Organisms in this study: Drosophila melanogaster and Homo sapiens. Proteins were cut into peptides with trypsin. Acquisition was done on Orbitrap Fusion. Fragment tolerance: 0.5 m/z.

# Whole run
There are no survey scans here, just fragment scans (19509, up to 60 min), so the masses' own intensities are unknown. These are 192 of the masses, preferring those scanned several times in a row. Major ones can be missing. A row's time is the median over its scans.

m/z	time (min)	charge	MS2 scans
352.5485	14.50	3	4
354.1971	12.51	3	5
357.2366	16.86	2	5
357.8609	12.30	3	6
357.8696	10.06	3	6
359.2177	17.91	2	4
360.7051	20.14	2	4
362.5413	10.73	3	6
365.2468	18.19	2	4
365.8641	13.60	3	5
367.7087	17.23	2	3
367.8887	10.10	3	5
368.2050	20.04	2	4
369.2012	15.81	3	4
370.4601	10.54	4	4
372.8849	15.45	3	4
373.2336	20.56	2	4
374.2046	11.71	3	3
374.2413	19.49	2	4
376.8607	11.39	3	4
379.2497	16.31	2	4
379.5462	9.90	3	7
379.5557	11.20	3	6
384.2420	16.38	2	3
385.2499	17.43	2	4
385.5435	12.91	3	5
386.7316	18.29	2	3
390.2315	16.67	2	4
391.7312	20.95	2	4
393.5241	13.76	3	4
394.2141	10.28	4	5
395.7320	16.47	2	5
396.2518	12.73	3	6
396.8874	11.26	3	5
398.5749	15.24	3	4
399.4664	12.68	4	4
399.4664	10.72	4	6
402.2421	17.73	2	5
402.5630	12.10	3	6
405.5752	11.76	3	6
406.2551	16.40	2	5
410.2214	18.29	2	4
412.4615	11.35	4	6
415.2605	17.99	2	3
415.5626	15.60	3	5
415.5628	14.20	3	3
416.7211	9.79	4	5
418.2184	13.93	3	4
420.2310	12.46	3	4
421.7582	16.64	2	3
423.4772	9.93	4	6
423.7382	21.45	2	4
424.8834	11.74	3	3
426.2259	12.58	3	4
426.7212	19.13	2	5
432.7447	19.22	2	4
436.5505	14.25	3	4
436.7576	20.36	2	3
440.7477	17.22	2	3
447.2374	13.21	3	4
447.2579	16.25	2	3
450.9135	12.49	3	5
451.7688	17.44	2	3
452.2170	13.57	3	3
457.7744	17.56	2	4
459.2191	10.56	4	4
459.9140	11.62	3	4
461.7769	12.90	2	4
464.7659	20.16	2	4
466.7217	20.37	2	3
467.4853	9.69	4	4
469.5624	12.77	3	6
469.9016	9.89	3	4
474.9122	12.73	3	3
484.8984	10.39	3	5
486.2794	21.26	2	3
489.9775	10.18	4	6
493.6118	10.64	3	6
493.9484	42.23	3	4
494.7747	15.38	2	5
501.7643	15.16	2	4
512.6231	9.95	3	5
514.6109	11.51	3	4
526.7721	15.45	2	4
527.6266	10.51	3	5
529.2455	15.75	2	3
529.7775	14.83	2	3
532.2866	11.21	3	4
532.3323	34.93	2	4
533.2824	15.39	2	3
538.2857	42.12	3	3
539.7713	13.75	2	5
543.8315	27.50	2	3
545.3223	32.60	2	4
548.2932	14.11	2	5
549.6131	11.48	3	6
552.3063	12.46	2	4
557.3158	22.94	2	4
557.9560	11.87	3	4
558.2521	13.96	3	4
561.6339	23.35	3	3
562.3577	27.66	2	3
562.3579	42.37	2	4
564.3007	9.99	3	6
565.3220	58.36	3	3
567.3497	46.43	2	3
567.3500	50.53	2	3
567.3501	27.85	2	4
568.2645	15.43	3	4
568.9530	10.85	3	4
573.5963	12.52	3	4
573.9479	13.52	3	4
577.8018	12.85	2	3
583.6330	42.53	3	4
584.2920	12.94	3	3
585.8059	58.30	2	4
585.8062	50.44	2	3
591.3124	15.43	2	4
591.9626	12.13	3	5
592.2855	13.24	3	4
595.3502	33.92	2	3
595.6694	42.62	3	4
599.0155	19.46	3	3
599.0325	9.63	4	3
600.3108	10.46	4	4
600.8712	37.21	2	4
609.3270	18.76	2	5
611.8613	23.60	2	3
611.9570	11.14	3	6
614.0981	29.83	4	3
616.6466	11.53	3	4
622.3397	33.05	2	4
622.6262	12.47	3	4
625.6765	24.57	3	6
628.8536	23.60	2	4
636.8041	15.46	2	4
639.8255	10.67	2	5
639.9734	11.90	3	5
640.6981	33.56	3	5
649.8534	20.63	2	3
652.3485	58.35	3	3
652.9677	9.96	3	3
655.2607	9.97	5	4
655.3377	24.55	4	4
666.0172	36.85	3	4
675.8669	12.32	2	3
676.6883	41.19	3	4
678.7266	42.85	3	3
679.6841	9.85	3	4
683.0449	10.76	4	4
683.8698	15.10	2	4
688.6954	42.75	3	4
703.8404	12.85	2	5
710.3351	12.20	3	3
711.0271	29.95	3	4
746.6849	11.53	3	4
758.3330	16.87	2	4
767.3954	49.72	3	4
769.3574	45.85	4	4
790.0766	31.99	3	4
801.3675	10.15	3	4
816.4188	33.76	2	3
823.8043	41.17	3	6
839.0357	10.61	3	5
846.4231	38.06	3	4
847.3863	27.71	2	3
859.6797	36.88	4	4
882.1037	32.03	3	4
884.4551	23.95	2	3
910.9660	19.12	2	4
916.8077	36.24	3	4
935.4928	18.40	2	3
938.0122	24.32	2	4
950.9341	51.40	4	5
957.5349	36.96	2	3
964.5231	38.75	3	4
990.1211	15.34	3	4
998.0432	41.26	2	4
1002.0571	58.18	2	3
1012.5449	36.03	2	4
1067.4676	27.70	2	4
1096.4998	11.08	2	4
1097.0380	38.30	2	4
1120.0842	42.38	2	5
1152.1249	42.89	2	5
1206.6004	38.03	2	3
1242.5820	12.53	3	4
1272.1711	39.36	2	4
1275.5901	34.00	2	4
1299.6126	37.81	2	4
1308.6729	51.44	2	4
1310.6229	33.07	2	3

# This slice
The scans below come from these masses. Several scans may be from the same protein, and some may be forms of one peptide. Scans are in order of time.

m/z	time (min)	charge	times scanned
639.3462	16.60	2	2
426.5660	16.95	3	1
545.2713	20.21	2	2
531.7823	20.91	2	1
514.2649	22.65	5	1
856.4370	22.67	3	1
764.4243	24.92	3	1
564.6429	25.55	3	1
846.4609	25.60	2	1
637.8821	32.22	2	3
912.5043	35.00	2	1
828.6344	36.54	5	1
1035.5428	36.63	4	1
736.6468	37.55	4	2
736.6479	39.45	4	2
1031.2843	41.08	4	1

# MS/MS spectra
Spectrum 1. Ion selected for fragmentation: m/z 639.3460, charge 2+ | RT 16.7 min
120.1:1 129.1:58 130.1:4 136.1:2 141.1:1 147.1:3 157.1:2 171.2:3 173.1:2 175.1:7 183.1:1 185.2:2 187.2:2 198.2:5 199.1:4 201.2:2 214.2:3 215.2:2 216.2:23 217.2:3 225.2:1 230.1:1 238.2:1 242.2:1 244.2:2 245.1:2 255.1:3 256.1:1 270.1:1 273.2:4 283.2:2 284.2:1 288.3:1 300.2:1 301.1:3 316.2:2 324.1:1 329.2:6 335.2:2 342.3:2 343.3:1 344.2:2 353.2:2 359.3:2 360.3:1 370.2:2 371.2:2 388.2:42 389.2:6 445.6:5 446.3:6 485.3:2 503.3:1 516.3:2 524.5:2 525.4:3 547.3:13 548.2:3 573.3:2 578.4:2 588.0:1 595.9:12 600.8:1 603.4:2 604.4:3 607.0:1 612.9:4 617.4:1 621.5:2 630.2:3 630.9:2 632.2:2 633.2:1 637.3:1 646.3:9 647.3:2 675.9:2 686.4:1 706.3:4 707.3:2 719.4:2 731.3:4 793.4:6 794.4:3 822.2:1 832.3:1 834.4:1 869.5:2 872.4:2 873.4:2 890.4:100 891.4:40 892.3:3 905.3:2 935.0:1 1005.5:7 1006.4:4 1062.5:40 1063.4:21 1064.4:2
Interpretation: SKGDPFVTSALR - 0.99
Protein: Integrator complex subunit 3 (IntS3, Q7PLS8, Drosophila melanogaster)
Marked peaks: y1 (175.1), y3 (359.3), y4 (446.3), y5 (547.3), y6 (646.3), y7 (793.4), y8 (890.4), y9 (1005.5), y10 (1062.5), y11^2 (595.9), b2 (216.2), b3 (273.2), b4 (388.2), b5 (485.3), b7 (731.3), y3-17 (342.3), y8-17 (873.4), b2-18 (198.2), b3-18 (255.1), b4-18 (370.2), a3 (245.1), b4 isotope (389.2), y5 isotope (548.2), y6 isotope (647.3), y7 isotope (794.4), y8 isotope (891.4), y9 isotope (1006.4), y10 isotope (1063.4)

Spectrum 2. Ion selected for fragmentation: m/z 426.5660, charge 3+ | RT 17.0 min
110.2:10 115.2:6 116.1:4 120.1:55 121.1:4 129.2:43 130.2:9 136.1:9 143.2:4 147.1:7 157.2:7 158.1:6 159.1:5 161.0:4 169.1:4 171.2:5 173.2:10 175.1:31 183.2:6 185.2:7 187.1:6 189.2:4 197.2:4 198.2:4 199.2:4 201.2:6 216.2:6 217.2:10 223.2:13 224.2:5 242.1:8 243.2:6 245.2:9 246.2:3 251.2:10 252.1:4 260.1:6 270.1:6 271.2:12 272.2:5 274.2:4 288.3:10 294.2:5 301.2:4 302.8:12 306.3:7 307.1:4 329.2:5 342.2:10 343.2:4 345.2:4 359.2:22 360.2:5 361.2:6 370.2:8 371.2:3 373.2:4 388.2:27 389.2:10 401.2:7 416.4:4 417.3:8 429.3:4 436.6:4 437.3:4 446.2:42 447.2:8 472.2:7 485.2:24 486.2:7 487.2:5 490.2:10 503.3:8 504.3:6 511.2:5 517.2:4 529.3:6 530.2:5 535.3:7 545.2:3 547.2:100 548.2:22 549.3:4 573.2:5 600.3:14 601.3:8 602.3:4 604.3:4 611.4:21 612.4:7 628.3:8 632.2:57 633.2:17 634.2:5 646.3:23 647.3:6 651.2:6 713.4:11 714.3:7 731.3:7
Same neutral mass as scan 1, in a different charge state and at about the same time. Shared peaks include scan 1's b4, b5, b7, y1, y3, y4, y5 and y6.
Interpretation: SKGDPFVTSALR - 0.99
Protein: Integrator complex subunit 3 (IntS3, Q7PLS8, Drosophila melanogaster)
Marked peaks: y1 (175.1), y2 (288.3), y3 (359.2), y4 (446.2), y5 (547.2), y6 (646.3), b2 (216.2), b4 (388.2), b5 (485.2), b6 (632.2), b7 (731.3), y3-17 (342.2), y5-18 (529.3), b4-18 (370.2), a3 (245.2), imm F (120.1), y3 isotope (360.2), b4 isotope (389.2), y4 isotope (447.2), b5 isotope (486.2), y5 isotope (548.2), b6 isotope (633.2), y6 isotope (647.3)

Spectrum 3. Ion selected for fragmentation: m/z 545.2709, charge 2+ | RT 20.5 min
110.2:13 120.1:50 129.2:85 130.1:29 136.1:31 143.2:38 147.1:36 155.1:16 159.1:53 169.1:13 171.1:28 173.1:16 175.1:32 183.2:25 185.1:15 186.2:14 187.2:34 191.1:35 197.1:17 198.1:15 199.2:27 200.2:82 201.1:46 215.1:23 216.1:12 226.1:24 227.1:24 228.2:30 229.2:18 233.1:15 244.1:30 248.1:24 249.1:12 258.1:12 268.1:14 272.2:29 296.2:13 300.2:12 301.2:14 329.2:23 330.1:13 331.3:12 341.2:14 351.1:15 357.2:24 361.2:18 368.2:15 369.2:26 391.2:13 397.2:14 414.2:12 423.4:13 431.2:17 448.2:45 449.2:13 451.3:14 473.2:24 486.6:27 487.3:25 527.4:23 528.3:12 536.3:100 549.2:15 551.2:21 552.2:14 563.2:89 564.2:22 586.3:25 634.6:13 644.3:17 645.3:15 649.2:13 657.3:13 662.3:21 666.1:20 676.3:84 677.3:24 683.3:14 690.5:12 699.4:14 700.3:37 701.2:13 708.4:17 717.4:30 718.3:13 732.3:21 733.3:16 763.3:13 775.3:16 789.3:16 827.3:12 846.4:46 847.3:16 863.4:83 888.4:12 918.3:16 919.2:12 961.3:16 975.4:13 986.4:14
Interpretation: QDGLIDC[Carbamidomethyl]IR - 0.99
Protein: Integrator complex subunit 3 (IntS3, Q7PLS8, Drosophila melanogaster)
Marked peaks: y1 (175.1), y3 (448.2), y4 (563.2), y5 (676.3), y6 (789.3), y7 (846.4), y8 (961.3), b2 (244.1), b3 (301.2), b4 (414.2), y3-17 (431.2), b2-18 (226.1), p-18^2 (536.3), y3 isotope (449.2), y4 isotope (564.2), y5 isotope (677.3), y7 isotope (847.3)

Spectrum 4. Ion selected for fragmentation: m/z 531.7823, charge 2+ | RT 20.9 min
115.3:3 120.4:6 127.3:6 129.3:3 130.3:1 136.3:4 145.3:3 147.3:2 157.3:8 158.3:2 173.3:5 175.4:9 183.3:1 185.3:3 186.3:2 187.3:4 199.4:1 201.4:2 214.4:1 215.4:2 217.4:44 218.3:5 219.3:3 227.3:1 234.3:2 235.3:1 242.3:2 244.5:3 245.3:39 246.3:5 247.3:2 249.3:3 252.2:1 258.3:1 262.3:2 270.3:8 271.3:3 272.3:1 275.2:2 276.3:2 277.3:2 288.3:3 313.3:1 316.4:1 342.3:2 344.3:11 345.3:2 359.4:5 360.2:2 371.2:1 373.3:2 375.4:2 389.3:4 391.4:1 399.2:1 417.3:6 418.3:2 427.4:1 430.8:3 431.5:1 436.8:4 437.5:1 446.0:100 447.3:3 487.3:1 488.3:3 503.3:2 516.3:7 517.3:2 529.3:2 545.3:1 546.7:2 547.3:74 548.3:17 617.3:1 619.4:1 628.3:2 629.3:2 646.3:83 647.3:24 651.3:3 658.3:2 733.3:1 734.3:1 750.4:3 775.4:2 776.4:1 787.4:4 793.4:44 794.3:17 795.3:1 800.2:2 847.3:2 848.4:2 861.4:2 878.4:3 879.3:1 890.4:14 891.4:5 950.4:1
Against scan 2, this peptide measures about 215.13 Da lighter. Shared peaks include that scan's y1, y2, y3, y5 and y6. Shifted by that mass: that scan's b4 to 173.3 (b2 here), b6 to 417.3 (b4 here), b7 to 516.3 (b5 here).
Interpretation: GDPFVTSALR - 0.99
Protein: Integrator complex subunit 3 (IntS3, Q7PLS8, Drosophila melanogaster)
Marked peaks: y1 (175.4), y2 (288.3), y3 (359.4), y5 (547.3), y6 (646.3), y7 (793.4), y8 (890.4), y8^2 (446.0), b2 (173.3), b4 (417.3), b5 (516.3), y1-18 (157.3), y3-17 (342.3), y6-18 (628.3), a4 (389.3), a5 (488.3), b4 isotope (418.3), b5 isotope (517.3), y5 isotope (548.3), y6 isotope (647.3), y7 isotope (794.3), y8 isotope (891.4)

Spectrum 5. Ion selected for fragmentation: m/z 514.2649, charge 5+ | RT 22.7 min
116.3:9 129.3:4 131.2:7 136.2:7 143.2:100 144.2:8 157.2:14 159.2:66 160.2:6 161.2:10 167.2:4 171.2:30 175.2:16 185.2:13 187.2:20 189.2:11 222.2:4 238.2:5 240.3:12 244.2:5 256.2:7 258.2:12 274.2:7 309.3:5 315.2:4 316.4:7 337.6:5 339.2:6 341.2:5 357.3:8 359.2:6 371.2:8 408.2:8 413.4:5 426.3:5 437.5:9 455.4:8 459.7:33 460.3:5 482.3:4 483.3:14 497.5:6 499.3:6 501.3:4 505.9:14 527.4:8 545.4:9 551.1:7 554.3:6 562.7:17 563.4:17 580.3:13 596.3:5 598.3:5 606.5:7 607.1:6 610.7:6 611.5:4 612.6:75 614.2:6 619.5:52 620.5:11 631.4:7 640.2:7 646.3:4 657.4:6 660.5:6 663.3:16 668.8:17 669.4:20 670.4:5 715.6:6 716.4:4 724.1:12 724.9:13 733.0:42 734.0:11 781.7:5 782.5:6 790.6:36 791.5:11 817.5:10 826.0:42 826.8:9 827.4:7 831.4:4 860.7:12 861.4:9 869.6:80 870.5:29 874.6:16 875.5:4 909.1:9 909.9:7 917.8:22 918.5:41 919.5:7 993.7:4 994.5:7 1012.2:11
Interpretation: GISVSTSTPSADQVLNHLEHYRR - 0.99
Protein: Integrator complex subunit 3 (IntS3, Q7PLS8, Drosophila melanogaster)
Marked peaks: y1 (175.2), y4 (631.4), y6^2 (437.5), y7^2 (505.9), y9^2 (619.5), y11^2 (733.0), y12^2 (790.6), y13^2 (826.0), y14^2 (869.6), y14^3 (580.3), y15^2 (918.5), y15^3 (612.6), y17^2 (1012.2), b2 (171.2), b3 (258.2), b4 (357.3), b6 (545.4), y1-18 (157.2), y11-18^2 (724.1), y14-18^2 (860.7), b3-18 (240.3), b4-18 (339.2), b5-18 (426.3), a2 (143.2), imm Y (136.2)

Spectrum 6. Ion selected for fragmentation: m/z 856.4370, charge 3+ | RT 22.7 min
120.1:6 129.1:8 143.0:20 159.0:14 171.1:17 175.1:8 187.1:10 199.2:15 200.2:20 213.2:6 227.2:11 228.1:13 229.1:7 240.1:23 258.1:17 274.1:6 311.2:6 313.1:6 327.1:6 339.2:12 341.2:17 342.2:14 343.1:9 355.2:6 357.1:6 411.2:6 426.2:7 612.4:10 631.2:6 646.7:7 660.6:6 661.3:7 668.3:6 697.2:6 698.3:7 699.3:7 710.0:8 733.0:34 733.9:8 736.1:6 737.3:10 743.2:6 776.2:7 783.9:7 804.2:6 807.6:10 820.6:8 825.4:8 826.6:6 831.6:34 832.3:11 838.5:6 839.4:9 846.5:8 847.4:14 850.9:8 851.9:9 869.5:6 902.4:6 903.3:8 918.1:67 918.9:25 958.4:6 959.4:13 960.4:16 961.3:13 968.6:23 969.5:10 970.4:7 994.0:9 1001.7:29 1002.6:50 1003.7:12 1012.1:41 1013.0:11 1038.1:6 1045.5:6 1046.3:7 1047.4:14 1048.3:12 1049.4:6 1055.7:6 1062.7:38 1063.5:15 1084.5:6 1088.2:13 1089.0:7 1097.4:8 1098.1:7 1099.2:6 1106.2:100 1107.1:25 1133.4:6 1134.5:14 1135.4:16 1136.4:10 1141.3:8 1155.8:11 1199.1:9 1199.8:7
Same neutral mass as scan 5, in a different charge state and at about the same time. The peaks in common include scan 5's b4, y1, y4, y11^2, y14^2, y15^2, y15^3 and y17^2.
Interpretation: GISVSTSTPSADQVLNHLEHYRR - 0.90
Protein: Integrator complex subunit 3 (IntS3, Q7PLS8, Drosophila melanogaster)
Marked peaks: y1 (175.1), y4 (631.2), y11^2 (733.0), y14^2 (869.5), y15^2 (918.1), y15^3 (612.4), y16^2 (968.6), y17^2 (1012.1), y18^2 (1062.7), y19^2 (1106.2), y20^2 (1155.8), y21^2 (1199.1), b2 (171.1), b3 (258.1), b4 (357.1), y2-18 (313.1), y22-18^3 (831.6), b3-18 (240.1), b4-18 (339.2), b5-18 (426.2), a2 (143.0)

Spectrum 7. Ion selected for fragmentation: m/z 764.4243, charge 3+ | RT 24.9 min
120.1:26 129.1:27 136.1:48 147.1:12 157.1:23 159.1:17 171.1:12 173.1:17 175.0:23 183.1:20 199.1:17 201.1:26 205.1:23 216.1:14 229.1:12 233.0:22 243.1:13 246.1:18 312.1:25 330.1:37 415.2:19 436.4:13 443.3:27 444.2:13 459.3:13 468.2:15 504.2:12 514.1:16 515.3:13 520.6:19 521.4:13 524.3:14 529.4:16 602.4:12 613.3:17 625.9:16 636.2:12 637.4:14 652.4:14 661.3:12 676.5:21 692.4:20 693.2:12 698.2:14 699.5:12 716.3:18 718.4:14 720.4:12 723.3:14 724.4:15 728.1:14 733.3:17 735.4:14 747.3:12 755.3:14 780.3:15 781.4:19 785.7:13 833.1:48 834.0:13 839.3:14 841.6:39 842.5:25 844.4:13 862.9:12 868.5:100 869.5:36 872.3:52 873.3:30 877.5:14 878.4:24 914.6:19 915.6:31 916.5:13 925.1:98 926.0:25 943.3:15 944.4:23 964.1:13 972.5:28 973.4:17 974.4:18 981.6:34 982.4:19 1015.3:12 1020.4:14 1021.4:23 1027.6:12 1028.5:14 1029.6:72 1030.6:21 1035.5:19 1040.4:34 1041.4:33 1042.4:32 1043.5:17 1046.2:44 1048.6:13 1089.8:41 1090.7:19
Interpretation: LSEIIASLLTSKYPSSSPNKR - 0.99
Protein: Integrator complex subunit 3 (IntS3, Q7PLS8, Drosophila melanogaster)
Marked peaks: y1 (175.0), y8 (872.3), y9 (1035.5), y11^2 (625.9), y12^2 (676.5), y15^2 (833.1), y16^2 (868.5), y17^2 (925.1), y18^2 (981.6), y19^2 (1046.2), y20^2 (1089.8), b2 (201.1), b3 (330.1), b4 (443.3), y1-18 (157.1), b2-18 (183.1), b3-18 (312.1), a2 (173.1), imm Y (136.1), y8 isotope (873.3)

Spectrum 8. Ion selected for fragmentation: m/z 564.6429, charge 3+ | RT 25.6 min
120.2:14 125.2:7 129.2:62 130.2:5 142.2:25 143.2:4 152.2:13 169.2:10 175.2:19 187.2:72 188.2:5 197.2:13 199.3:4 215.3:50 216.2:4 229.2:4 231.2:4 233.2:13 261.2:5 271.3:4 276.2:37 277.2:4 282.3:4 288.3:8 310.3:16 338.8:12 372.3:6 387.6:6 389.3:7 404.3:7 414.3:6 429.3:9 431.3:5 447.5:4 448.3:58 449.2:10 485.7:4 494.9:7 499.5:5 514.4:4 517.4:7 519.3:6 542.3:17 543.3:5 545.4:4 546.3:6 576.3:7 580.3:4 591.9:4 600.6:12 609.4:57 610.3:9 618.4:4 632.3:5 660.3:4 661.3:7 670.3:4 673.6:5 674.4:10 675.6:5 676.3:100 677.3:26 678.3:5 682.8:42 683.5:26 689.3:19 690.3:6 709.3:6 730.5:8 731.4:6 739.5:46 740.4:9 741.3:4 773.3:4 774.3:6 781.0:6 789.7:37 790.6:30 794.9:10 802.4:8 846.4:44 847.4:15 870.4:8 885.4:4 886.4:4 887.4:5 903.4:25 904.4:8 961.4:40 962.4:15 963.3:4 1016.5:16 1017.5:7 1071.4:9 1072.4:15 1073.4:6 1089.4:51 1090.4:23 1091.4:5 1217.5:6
Compared with scan 3, the neutral mass is about 602.38 Da heavier. Shared peaks include scan 3's y3, y5 and y8. Moved by the same mass: scan 3's b3 to 903.4 (b8 here), b4 to 1016.5 (b9 here).
Interpretation: LTIFKQDGLIDC[Carbamidomethyl]IR - 0.99
Protein: Integrator complex subunit 3 (IntS3, Q7PLS8, Drosophila melanogaster)
Marked peaks: y2 (288.3), y3 (448.3), y5 (676.3), y5^2 (338.8), y8 (961.4), y9 (1089.4), y10 (1217.5), y10^2 (609.4), y11^2 (682.8), y12^2 (739.5), y13^2 (789.7), b8 (903.4), b9 (1016.5), y9-18 (1071.4), y9-17 (1072.4), b8-18 (885.4), b8-17 (886.4), a2 (187.2), y7 or b7 (846.4), y3 isotope (449.2), y5 isotope (677.3), b8 isotope (904.4), y8 isotope (962.4), b9 isotope (1017.5), y9-17 isotope (1073.4), y9 isotope (1090.4)

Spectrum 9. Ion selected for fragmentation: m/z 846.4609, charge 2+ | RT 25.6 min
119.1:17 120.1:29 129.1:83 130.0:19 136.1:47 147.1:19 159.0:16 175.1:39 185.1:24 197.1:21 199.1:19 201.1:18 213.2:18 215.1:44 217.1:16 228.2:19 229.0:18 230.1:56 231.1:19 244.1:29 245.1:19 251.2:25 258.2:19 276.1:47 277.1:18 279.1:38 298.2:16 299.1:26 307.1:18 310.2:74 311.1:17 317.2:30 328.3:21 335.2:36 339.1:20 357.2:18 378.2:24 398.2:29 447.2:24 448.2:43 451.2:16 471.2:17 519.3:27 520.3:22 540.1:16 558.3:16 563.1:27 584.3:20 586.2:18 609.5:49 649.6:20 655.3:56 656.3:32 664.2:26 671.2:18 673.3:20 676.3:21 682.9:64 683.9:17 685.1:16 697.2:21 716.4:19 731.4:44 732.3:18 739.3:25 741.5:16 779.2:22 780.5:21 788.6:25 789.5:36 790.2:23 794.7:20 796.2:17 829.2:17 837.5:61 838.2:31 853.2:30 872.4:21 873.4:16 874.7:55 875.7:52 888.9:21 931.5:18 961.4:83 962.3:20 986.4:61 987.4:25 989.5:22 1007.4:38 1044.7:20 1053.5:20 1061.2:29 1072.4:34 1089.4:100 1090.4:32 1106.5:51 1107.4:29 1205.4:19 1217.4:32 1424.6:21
Same neutral mass as scan 8, at another charge and at about the same time. Recurring here: that scan's y3, y5, y8, y9, y10, y10^2 and y11^2.
Interpretation: LTIFKQDGLIDC[Carbamidomethyl]IR - 0.98
Protein: Integrator complex subunit 3 (IntS3, Q7PLS8, Drosophila melanogaster)
Marked peaks: y1 (175.1), y3 (448.2), y4 (563.1), y5 (676.3), y6 (789.5), y8 (961.4), y9 (1089.4), y10 (1217.4), y10^2 (609.5), y11^2 (682.9), b2 (215.1), b3 (328.3), b6 (731.4), b2-18 (197.1), b3-18 (310.2), a4 (447.2), p-18^2 (837.5), imm F (120.1), b6 isotope (732.3), y8 isotope (962.3), y9 isotope (1090.4)

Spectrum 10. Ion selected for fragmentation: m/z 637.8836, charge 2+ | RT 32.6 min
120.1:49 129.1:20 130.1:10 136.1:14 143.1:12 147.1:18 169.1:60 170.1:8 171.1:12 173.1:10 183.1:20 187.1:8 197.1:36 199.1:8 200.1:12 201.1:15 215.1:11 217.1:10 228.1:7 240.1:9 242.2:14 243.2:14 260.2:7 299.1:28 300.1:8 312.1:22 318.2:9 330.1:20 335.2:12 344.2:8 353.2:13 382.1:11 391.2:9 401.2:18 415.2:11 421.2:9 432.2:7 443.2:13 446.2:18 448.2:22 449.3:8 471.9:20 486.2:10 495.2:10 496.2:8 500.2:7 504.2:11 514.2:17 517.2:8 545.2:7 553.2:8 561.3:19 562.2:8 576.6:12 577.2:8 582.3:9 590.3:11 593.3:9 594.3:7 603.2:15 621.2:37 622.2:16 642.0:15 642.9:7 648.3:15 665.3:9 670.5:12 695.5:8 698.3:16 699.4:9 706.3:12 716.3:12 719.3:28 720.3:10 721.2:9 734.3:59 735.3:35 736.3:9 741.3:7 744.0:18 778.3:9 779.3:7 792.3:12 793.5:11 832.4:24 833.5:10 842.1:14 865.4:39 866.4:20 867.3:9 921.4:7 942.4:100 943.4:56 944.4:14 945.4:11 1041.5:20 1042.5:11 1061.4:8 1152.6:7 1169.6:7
Relative to scan 7, the neutral mass is about 1016.50 Da lighter. Recurring here: that scan's b2, b3 and b4.
Interpretation: LSEIIASLLTSK - 0.90
Protein: Integrator complex subunit 3 (IntS3, Q7PLS8, Drosophila melanogaster)
Marked peaks: y1 (147.1), y3 (335.2), y4 (448.2), y5 (561.3), y6 (648.3), y7 (719.3), y8 (832.4), b2 (201.1), b3 (330.1), b4 (443.2), y2-17 (217.1), y3-17 (318.2), b2-18 (183.1), b3-18 (312.1), a2 (173.1), a4 (415.2), y4 isotope (449.3), y5 isotope (562.2), y7 isotope (720.3), y8 isotope (833.5)

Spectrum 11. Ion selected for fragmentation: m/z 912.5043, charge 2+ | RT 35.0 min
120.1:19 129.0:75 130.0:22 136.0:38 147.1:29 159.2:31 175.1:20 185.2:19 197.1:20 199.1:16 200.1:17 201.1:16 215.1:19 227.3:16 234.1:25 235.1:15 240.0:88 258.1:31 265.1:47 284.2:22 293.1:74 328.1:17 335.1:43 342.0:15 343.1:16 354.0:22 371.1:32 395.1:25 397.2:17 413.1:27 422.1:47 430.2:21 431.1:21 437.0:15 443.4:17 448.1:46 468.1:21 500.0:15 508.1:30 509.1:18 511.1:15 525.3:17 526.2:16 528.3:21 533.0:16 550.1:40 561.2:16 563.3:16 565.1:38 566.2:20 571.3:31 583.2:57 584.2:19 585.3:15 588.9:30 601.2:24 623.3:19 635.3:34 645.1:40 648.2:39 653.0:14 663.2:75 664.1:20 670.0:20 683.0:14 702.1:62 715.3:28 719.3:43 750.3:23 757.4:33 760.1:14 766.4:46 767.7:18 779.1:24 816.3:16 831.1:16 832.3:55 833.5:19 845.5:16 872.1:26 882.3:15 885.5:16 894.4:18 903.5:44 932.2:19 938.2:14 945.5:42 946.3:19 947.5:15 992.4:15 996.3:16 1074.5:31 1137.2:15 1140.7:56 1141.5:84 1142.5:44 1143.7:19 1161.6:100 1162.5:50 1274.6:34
Compared with scan 10, this peptide measures about 549.24 Da heavier. The peaks in common include scan 10's y1, y3, y4, y5, y6, y7 and y8. Shifted by that mass: scan 10's b2 to 750.3 (b6 here), b4 to 992.4 (b8 here).
Interpretation: YEEKLSEIIASLLTSK - 0.99
Protein: Integrator complex subunit 3 (IntS3, Q7PLS8, Drosophila melanogaster)
Marked peaks: y1 (147.1), y2 (234.1), y3 (335.1), y4 (448.1), y5 (561.2), y6 (648.2), y7 (719.3), y8 (832.3), y9 (945.5), y10 (1074.5), y11 (1161.6), y12 (1274.6), y13^2 (702.1), y14^2 (766.4), y15^2 (831.1), b2 (293.1), b3 (422.1), b4 (550.1), b5 (663.2), b6 (750.3), b8 (992.4), b10^2 (588.9), y1-18 (129.0), y4-18 (430.2), y4-17 (431.1), b5-18 (645.1), a2 (265.1), a5 (635.3), p-18^2 (903.5), b5 isotope (664.1), y8 isotope (833.5), y9 isotope (946.3), y11 isotope (1162.5)

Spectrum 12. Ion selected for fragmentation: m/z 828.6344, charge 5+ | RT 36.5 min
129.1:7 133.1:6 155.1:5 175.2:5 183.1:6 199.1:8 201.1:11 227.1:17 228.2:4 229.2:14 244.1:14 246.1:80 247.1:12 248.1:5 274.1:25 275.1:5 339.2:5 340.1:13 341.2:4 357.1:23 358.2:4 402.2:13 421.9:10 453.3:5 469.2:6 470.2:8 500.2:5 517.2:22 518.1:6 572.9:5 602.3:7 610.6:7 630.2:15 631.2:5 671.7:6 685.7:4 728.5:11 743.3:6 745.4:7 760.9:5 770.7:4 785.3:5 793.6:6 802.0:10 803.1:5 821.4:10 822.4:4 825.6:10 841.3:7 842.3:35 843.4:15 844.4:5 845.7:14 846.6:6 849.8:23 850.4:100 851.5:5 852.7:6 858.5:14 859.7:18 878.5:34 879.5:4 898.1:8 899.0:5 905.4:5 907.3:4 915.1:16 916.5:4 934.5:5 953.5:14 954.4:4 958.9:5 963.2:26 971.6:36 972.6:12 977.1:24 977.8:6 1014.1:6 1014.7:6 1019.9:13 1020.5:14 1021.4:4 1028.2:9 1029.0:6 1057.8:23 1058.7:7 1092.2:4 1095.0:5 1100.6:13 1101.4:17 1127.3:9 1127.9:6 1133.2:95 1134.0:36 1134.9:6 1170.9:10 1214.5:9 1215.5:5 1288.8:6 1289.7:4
Interpretation: C[Carbamidomethyl]IQDILPELEAGSHPEALSHFLLLLKNEEPTNEIIR - 0.99
Protein: Integrator complex subunit 3 (IntS3, Q7PLS8, Drosophila melanogaster)
Marked peaks: y1 (175.2), y3^2 (201.1), y6 (745.4), y7 (842.3), y7^2 (421.9), y8 (971.6), y9 (1100.6), y10 (1214.5), y22^2 (1288.8), y22^3 (859.7), y26^3 (977.1), y27^3 (1019.9), y28^3 (1057.8), y30^3 (1133.2), y31^3 (1170.9), b2 (274.1), b3 (402.2), b4 (517.2), b5 (630.2), b6 (743.3), b4-17 (500.2), a1 (133.1), a2 (246.1), y12^2 or y6-17 (728.5), y8-18 or y25^3 (953.5), b4 isotope (518.1), b5 isotope (631.2), y7 isotope (843.4), y8 isotope (972.6), y10 isotope (1215.5)

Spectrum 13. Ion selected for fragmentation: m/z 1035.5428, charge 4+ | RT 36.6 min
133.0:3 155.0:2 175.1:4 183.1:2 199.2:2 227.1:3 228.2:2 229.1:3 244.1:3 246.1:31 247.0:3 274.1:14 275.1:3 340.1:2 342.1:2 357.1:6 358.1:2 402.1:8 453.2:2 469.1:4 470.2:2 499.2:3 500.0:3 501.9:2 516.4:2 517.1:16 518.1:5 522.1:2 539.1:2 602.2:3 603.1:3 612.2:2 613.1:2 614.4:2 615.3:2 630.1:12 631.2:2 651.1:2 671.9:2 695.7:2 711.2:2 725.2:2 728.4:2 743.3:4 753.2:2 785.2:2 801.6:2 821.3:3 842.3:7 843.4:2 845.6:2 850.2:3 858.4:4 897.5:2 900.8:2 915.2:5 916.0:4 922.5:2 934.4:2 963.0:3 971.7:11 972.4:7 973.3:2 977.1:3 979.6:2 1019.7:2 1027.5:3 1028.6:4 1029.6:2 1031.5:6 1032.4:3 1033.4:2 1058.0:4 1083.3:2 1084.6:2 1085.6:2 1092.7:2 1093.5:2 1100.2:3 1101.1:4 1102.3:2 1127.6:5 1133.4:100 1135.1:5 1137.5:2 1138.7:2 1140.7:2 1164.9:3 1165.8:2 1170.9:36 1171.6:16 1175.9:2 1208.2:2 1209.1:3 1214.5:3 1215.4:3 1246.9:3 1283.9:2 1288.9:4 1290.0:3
The same neutral mass as scan 12, at another charge and at about the same time. The peaks in common include that scan's b4, b5, b6, y1, y7, y10, y30^3 and y31^3.
Interpretation: C[Carbamidomethyl]IQDILPELEAGSHPEALSHFLLLLKNEEPTNEIIR - 0.99
Protein: Integrator complex subunit 3 (IntS3, Q7PLS8, Drosophila melanogaster)
Marked peaks: y1 (175.1), y7 (842.3), y10 (1214.5), y16^2 (971.7), y30^3 (1133.4), y31^3 (1170.9), b2 (274.1), b3 (402.1), b4 (517.1), b5 (630.1), b6 (743.3), b5-18 (612.2), a1 (133.0), a2 (246.1), b4 isotope (518.1), b5 isotope (631.2), y7 isotope (843.4), y10 isotope (1215.4)

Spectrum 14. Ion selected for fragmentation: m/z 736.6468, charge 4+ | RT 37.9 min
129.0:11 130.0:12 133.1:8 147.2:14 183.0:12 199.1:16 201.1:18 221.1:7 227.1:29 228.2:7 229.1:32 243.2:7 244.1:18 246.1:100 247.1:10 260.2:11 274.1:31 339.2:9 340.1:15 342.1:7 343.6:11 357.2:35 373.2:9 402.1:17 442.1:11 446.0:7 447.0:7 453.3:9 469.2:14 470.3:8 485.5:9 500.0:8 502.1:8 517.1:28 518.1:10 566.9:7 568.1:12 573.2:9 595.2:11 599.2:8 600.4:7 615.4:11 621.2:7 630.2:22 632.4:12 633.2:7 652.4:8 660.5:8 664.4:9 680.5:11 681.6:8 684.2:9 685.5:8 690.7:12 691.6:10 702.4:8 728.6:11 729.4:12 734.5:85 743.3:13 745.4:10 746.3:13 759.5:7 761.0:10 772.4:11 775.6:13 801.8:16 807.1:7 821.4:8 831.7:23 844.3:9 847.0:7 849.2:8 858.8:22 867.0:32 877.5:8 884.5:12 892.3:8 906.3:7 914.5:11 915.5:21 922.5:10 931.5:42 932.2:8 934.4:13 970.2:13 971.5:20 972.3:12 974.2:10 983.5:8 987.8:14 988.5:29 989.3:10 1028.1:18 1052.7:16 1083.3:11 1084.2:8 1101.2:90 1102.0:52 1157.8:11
Compared with scan 12, the neutral mass is about 1195.58 Da lighter. Recurring here: that scan's b2, b3, b4, b5 and b6. Moved by the same mass, divided by the ion's charge: scan 12's y30^3 to 734.5 (y20^3 here).
Interpretation: C[Carbamidomethyl]IQDILPELEAGSHPEALSHFLLLLK - 0.99
Protein: Integrator complex subunit 3 (IntS3, Q7PLS8, Drosophila melanogaster)
Marked peaks: y1 (147.2), y2 (260.2), y3 (373.2), y5 (599.2), y6 (746.3), y13^2 (759.5), y15^2 (831.7), y16^2 (867.0), y17^2 (931.5), y19^2 (1052.7), y20^2 (1101.2), y20^3 (734.5), y21^2 (1157.8), b2 (274.1), b3 (402.1), b4 (517.1), b5 (630.2), b6 (743.3), y1-18 (129.0), y1-17 (130.0), y2-17 (243.2), a1 (133.1), a2 (246.1), b18^2 or y18^2 (987.8), b4 isotope (518.1)

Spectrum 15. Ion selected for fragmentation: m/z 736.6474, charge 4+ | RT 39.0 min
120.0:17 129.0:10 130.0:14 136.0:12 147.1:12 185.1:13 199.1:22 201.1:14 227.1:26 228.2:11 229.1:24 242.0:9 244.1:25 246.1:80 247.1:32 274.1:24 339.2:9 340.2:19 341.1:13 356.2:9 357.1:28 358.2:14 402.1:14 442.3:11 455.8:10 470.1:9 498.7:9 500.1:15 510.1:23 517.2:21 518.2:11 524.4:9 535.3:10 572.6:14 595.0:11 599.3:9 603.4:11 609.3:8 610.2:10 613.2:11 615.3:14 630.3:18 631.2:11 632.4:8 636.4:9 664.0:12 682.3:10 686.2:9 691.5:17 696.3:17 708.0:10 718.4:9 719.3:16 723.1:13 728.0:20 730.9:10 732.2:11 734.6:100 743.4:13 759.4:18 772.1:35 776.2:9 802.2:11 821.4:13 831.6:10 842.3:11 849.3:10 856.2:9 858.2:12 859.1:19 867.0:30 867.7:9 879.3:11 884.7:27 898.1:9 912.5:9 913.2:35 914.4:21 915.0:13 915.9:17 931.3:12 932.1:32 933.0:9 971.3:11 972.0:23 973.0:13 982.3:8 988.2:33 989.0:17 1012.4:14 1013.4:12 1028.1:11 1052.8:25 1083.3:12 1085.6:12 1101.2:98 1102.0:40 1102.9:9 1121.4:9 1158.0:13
The same precursor as scan 14. Shared peaks include that scan's y1, y5, y13^2, y16^2, y19^2, y20^2, y20^3 and y21^2.
Interpretation: C[Carbamidomethyl]IQDILPELEAGSHPEALSHFLLLLK - 0.99
Protein: Integrator complex subunit 3 (IntS3, Q7PLS8, Drosophila melanogaster)
Marked peaks: y1 (147.1), y5 (599.3), y13^2 (759.4), y16^2 (867.0), y18^2 (988.2), y19^2 (1052.8), y20^2 (1101.2), y20^3 (734.6), y21^2 (1158.0), y21^3 (772.1), b2 (274.1), b3 (402.1), b4 (517.2), b5 (630.3), b6 (743.4), a2 (246.1), b17^2 or y17^2 (931.3), imm F (120.0)

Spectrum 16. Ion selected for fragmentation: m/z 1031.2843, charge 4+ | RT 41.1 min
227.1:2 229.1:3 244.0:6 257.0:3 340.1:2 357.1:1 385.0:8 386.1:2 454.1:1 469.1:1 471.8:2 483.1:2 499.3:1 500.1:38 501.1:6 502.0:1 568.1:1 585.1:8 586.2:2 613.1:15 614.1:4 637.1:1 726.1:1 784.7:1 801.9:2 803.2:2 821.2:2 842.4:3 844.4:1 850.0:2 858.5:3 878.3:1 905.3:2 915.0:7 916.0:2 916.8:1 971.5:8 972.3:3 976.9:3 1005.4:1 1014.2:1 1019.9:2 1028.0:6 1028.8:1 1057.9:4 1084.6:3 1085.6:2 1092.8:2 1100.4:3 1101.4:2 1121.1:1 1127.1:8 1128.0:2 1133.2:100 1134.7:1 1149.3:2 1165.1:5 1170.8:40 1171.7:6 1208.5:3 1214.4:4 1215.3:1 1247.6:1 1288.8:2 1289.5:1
Interpretation: C[Pyro-carbamidomethyl]IQDILPELEAGSHPEALSHFLLLLKNEEPTNEIIR - 0.40; none of these - 0.60
Protein: Integrator complex subunit 3 (IntS3, Q7PLS8, Drosophila melanogaster), if the peptide is right
Marked peaks: y7 (842.4), y9 (1100.4), y10 (1214.4), y30^3 (1133.2), y31^3 (1170.8), b2 (257.0), b3 (385.0), b4 (500.1), b5 (613.1), a2 (229.1), a5 (585.1), y8 or y16^2 (971.5), b3 isotope (386.1), b4 isotope (501.1), b5 isotope (614.1), y9 isotope (1101.4), y10 isotope (1215.3)

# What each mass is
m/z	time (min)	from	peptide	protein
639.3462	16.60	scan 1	SKGDPFVTSALR	IntS3
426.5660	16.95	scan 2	SKGDPFVTSALR	IntS3
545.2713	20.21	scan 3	QDGLIDC[Carbamidomethyl]IR	IntS3
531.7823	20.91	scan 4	GDPFVTSALR	IntS3
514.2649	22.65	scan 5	GISVSTSTPSADQVLNHLEHYRR	IntS3
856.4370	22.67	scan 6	GISVSTSTPSADQVLNHLEHYRR	IntS3
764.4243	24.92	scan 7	LSEIIASLLTSKYPSSSPNKR	IntS3
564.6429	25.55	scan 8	LTIFKQDGLIDC[Carbamidomethyl]IR	IntS3
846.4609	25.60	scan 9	LTIFKQDGLIDC[Carbamidomethyl]IR	IntS3
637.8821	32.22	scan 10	LSEIIASLLTSK	IntS3
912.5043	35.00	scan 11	YEEKLSEIIASLLTSK	IntS3
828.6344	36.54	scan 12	C[Carbamidomethyl]IQDILPELEAGSHPEALSHFLLLLKNEEPTNEIIR	IntS3
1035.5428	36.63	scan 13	C[Carbamidomethyl]IQDILPELEAGSHPEALSHFLLLLKNEEPTNEIIR	IntS3
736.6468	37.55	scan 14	C[Carbamidomethyl]IQDILPELEAGSHPEALSHFLLLLK	IntS3
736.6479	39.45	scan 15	C[Carbamidomethyl]IQDILPELEAGSHPEALSHFLLLLK	IntS3
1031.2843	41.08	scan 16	C[Pyro-carbamidomethyl]IQDILPELEAGSHPEALSHFLLLLKNEEPTNEIIR (only a guess)	IntS3, if the peptide is right

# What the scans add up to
- Scans 1, 2, 3, 4, 5, 6, 7, 8, 9, 10, 11, 12, 13, 14 and 15: 10 peptides of Integrator complex subunit 3 (IntS3, Q7PLS8, Drosophila melanogaster). These scans cover residues 800-813, 839-874, 883-894, 900-924 and 930-952 of its 1068 residues. Scan 16 may belong here too.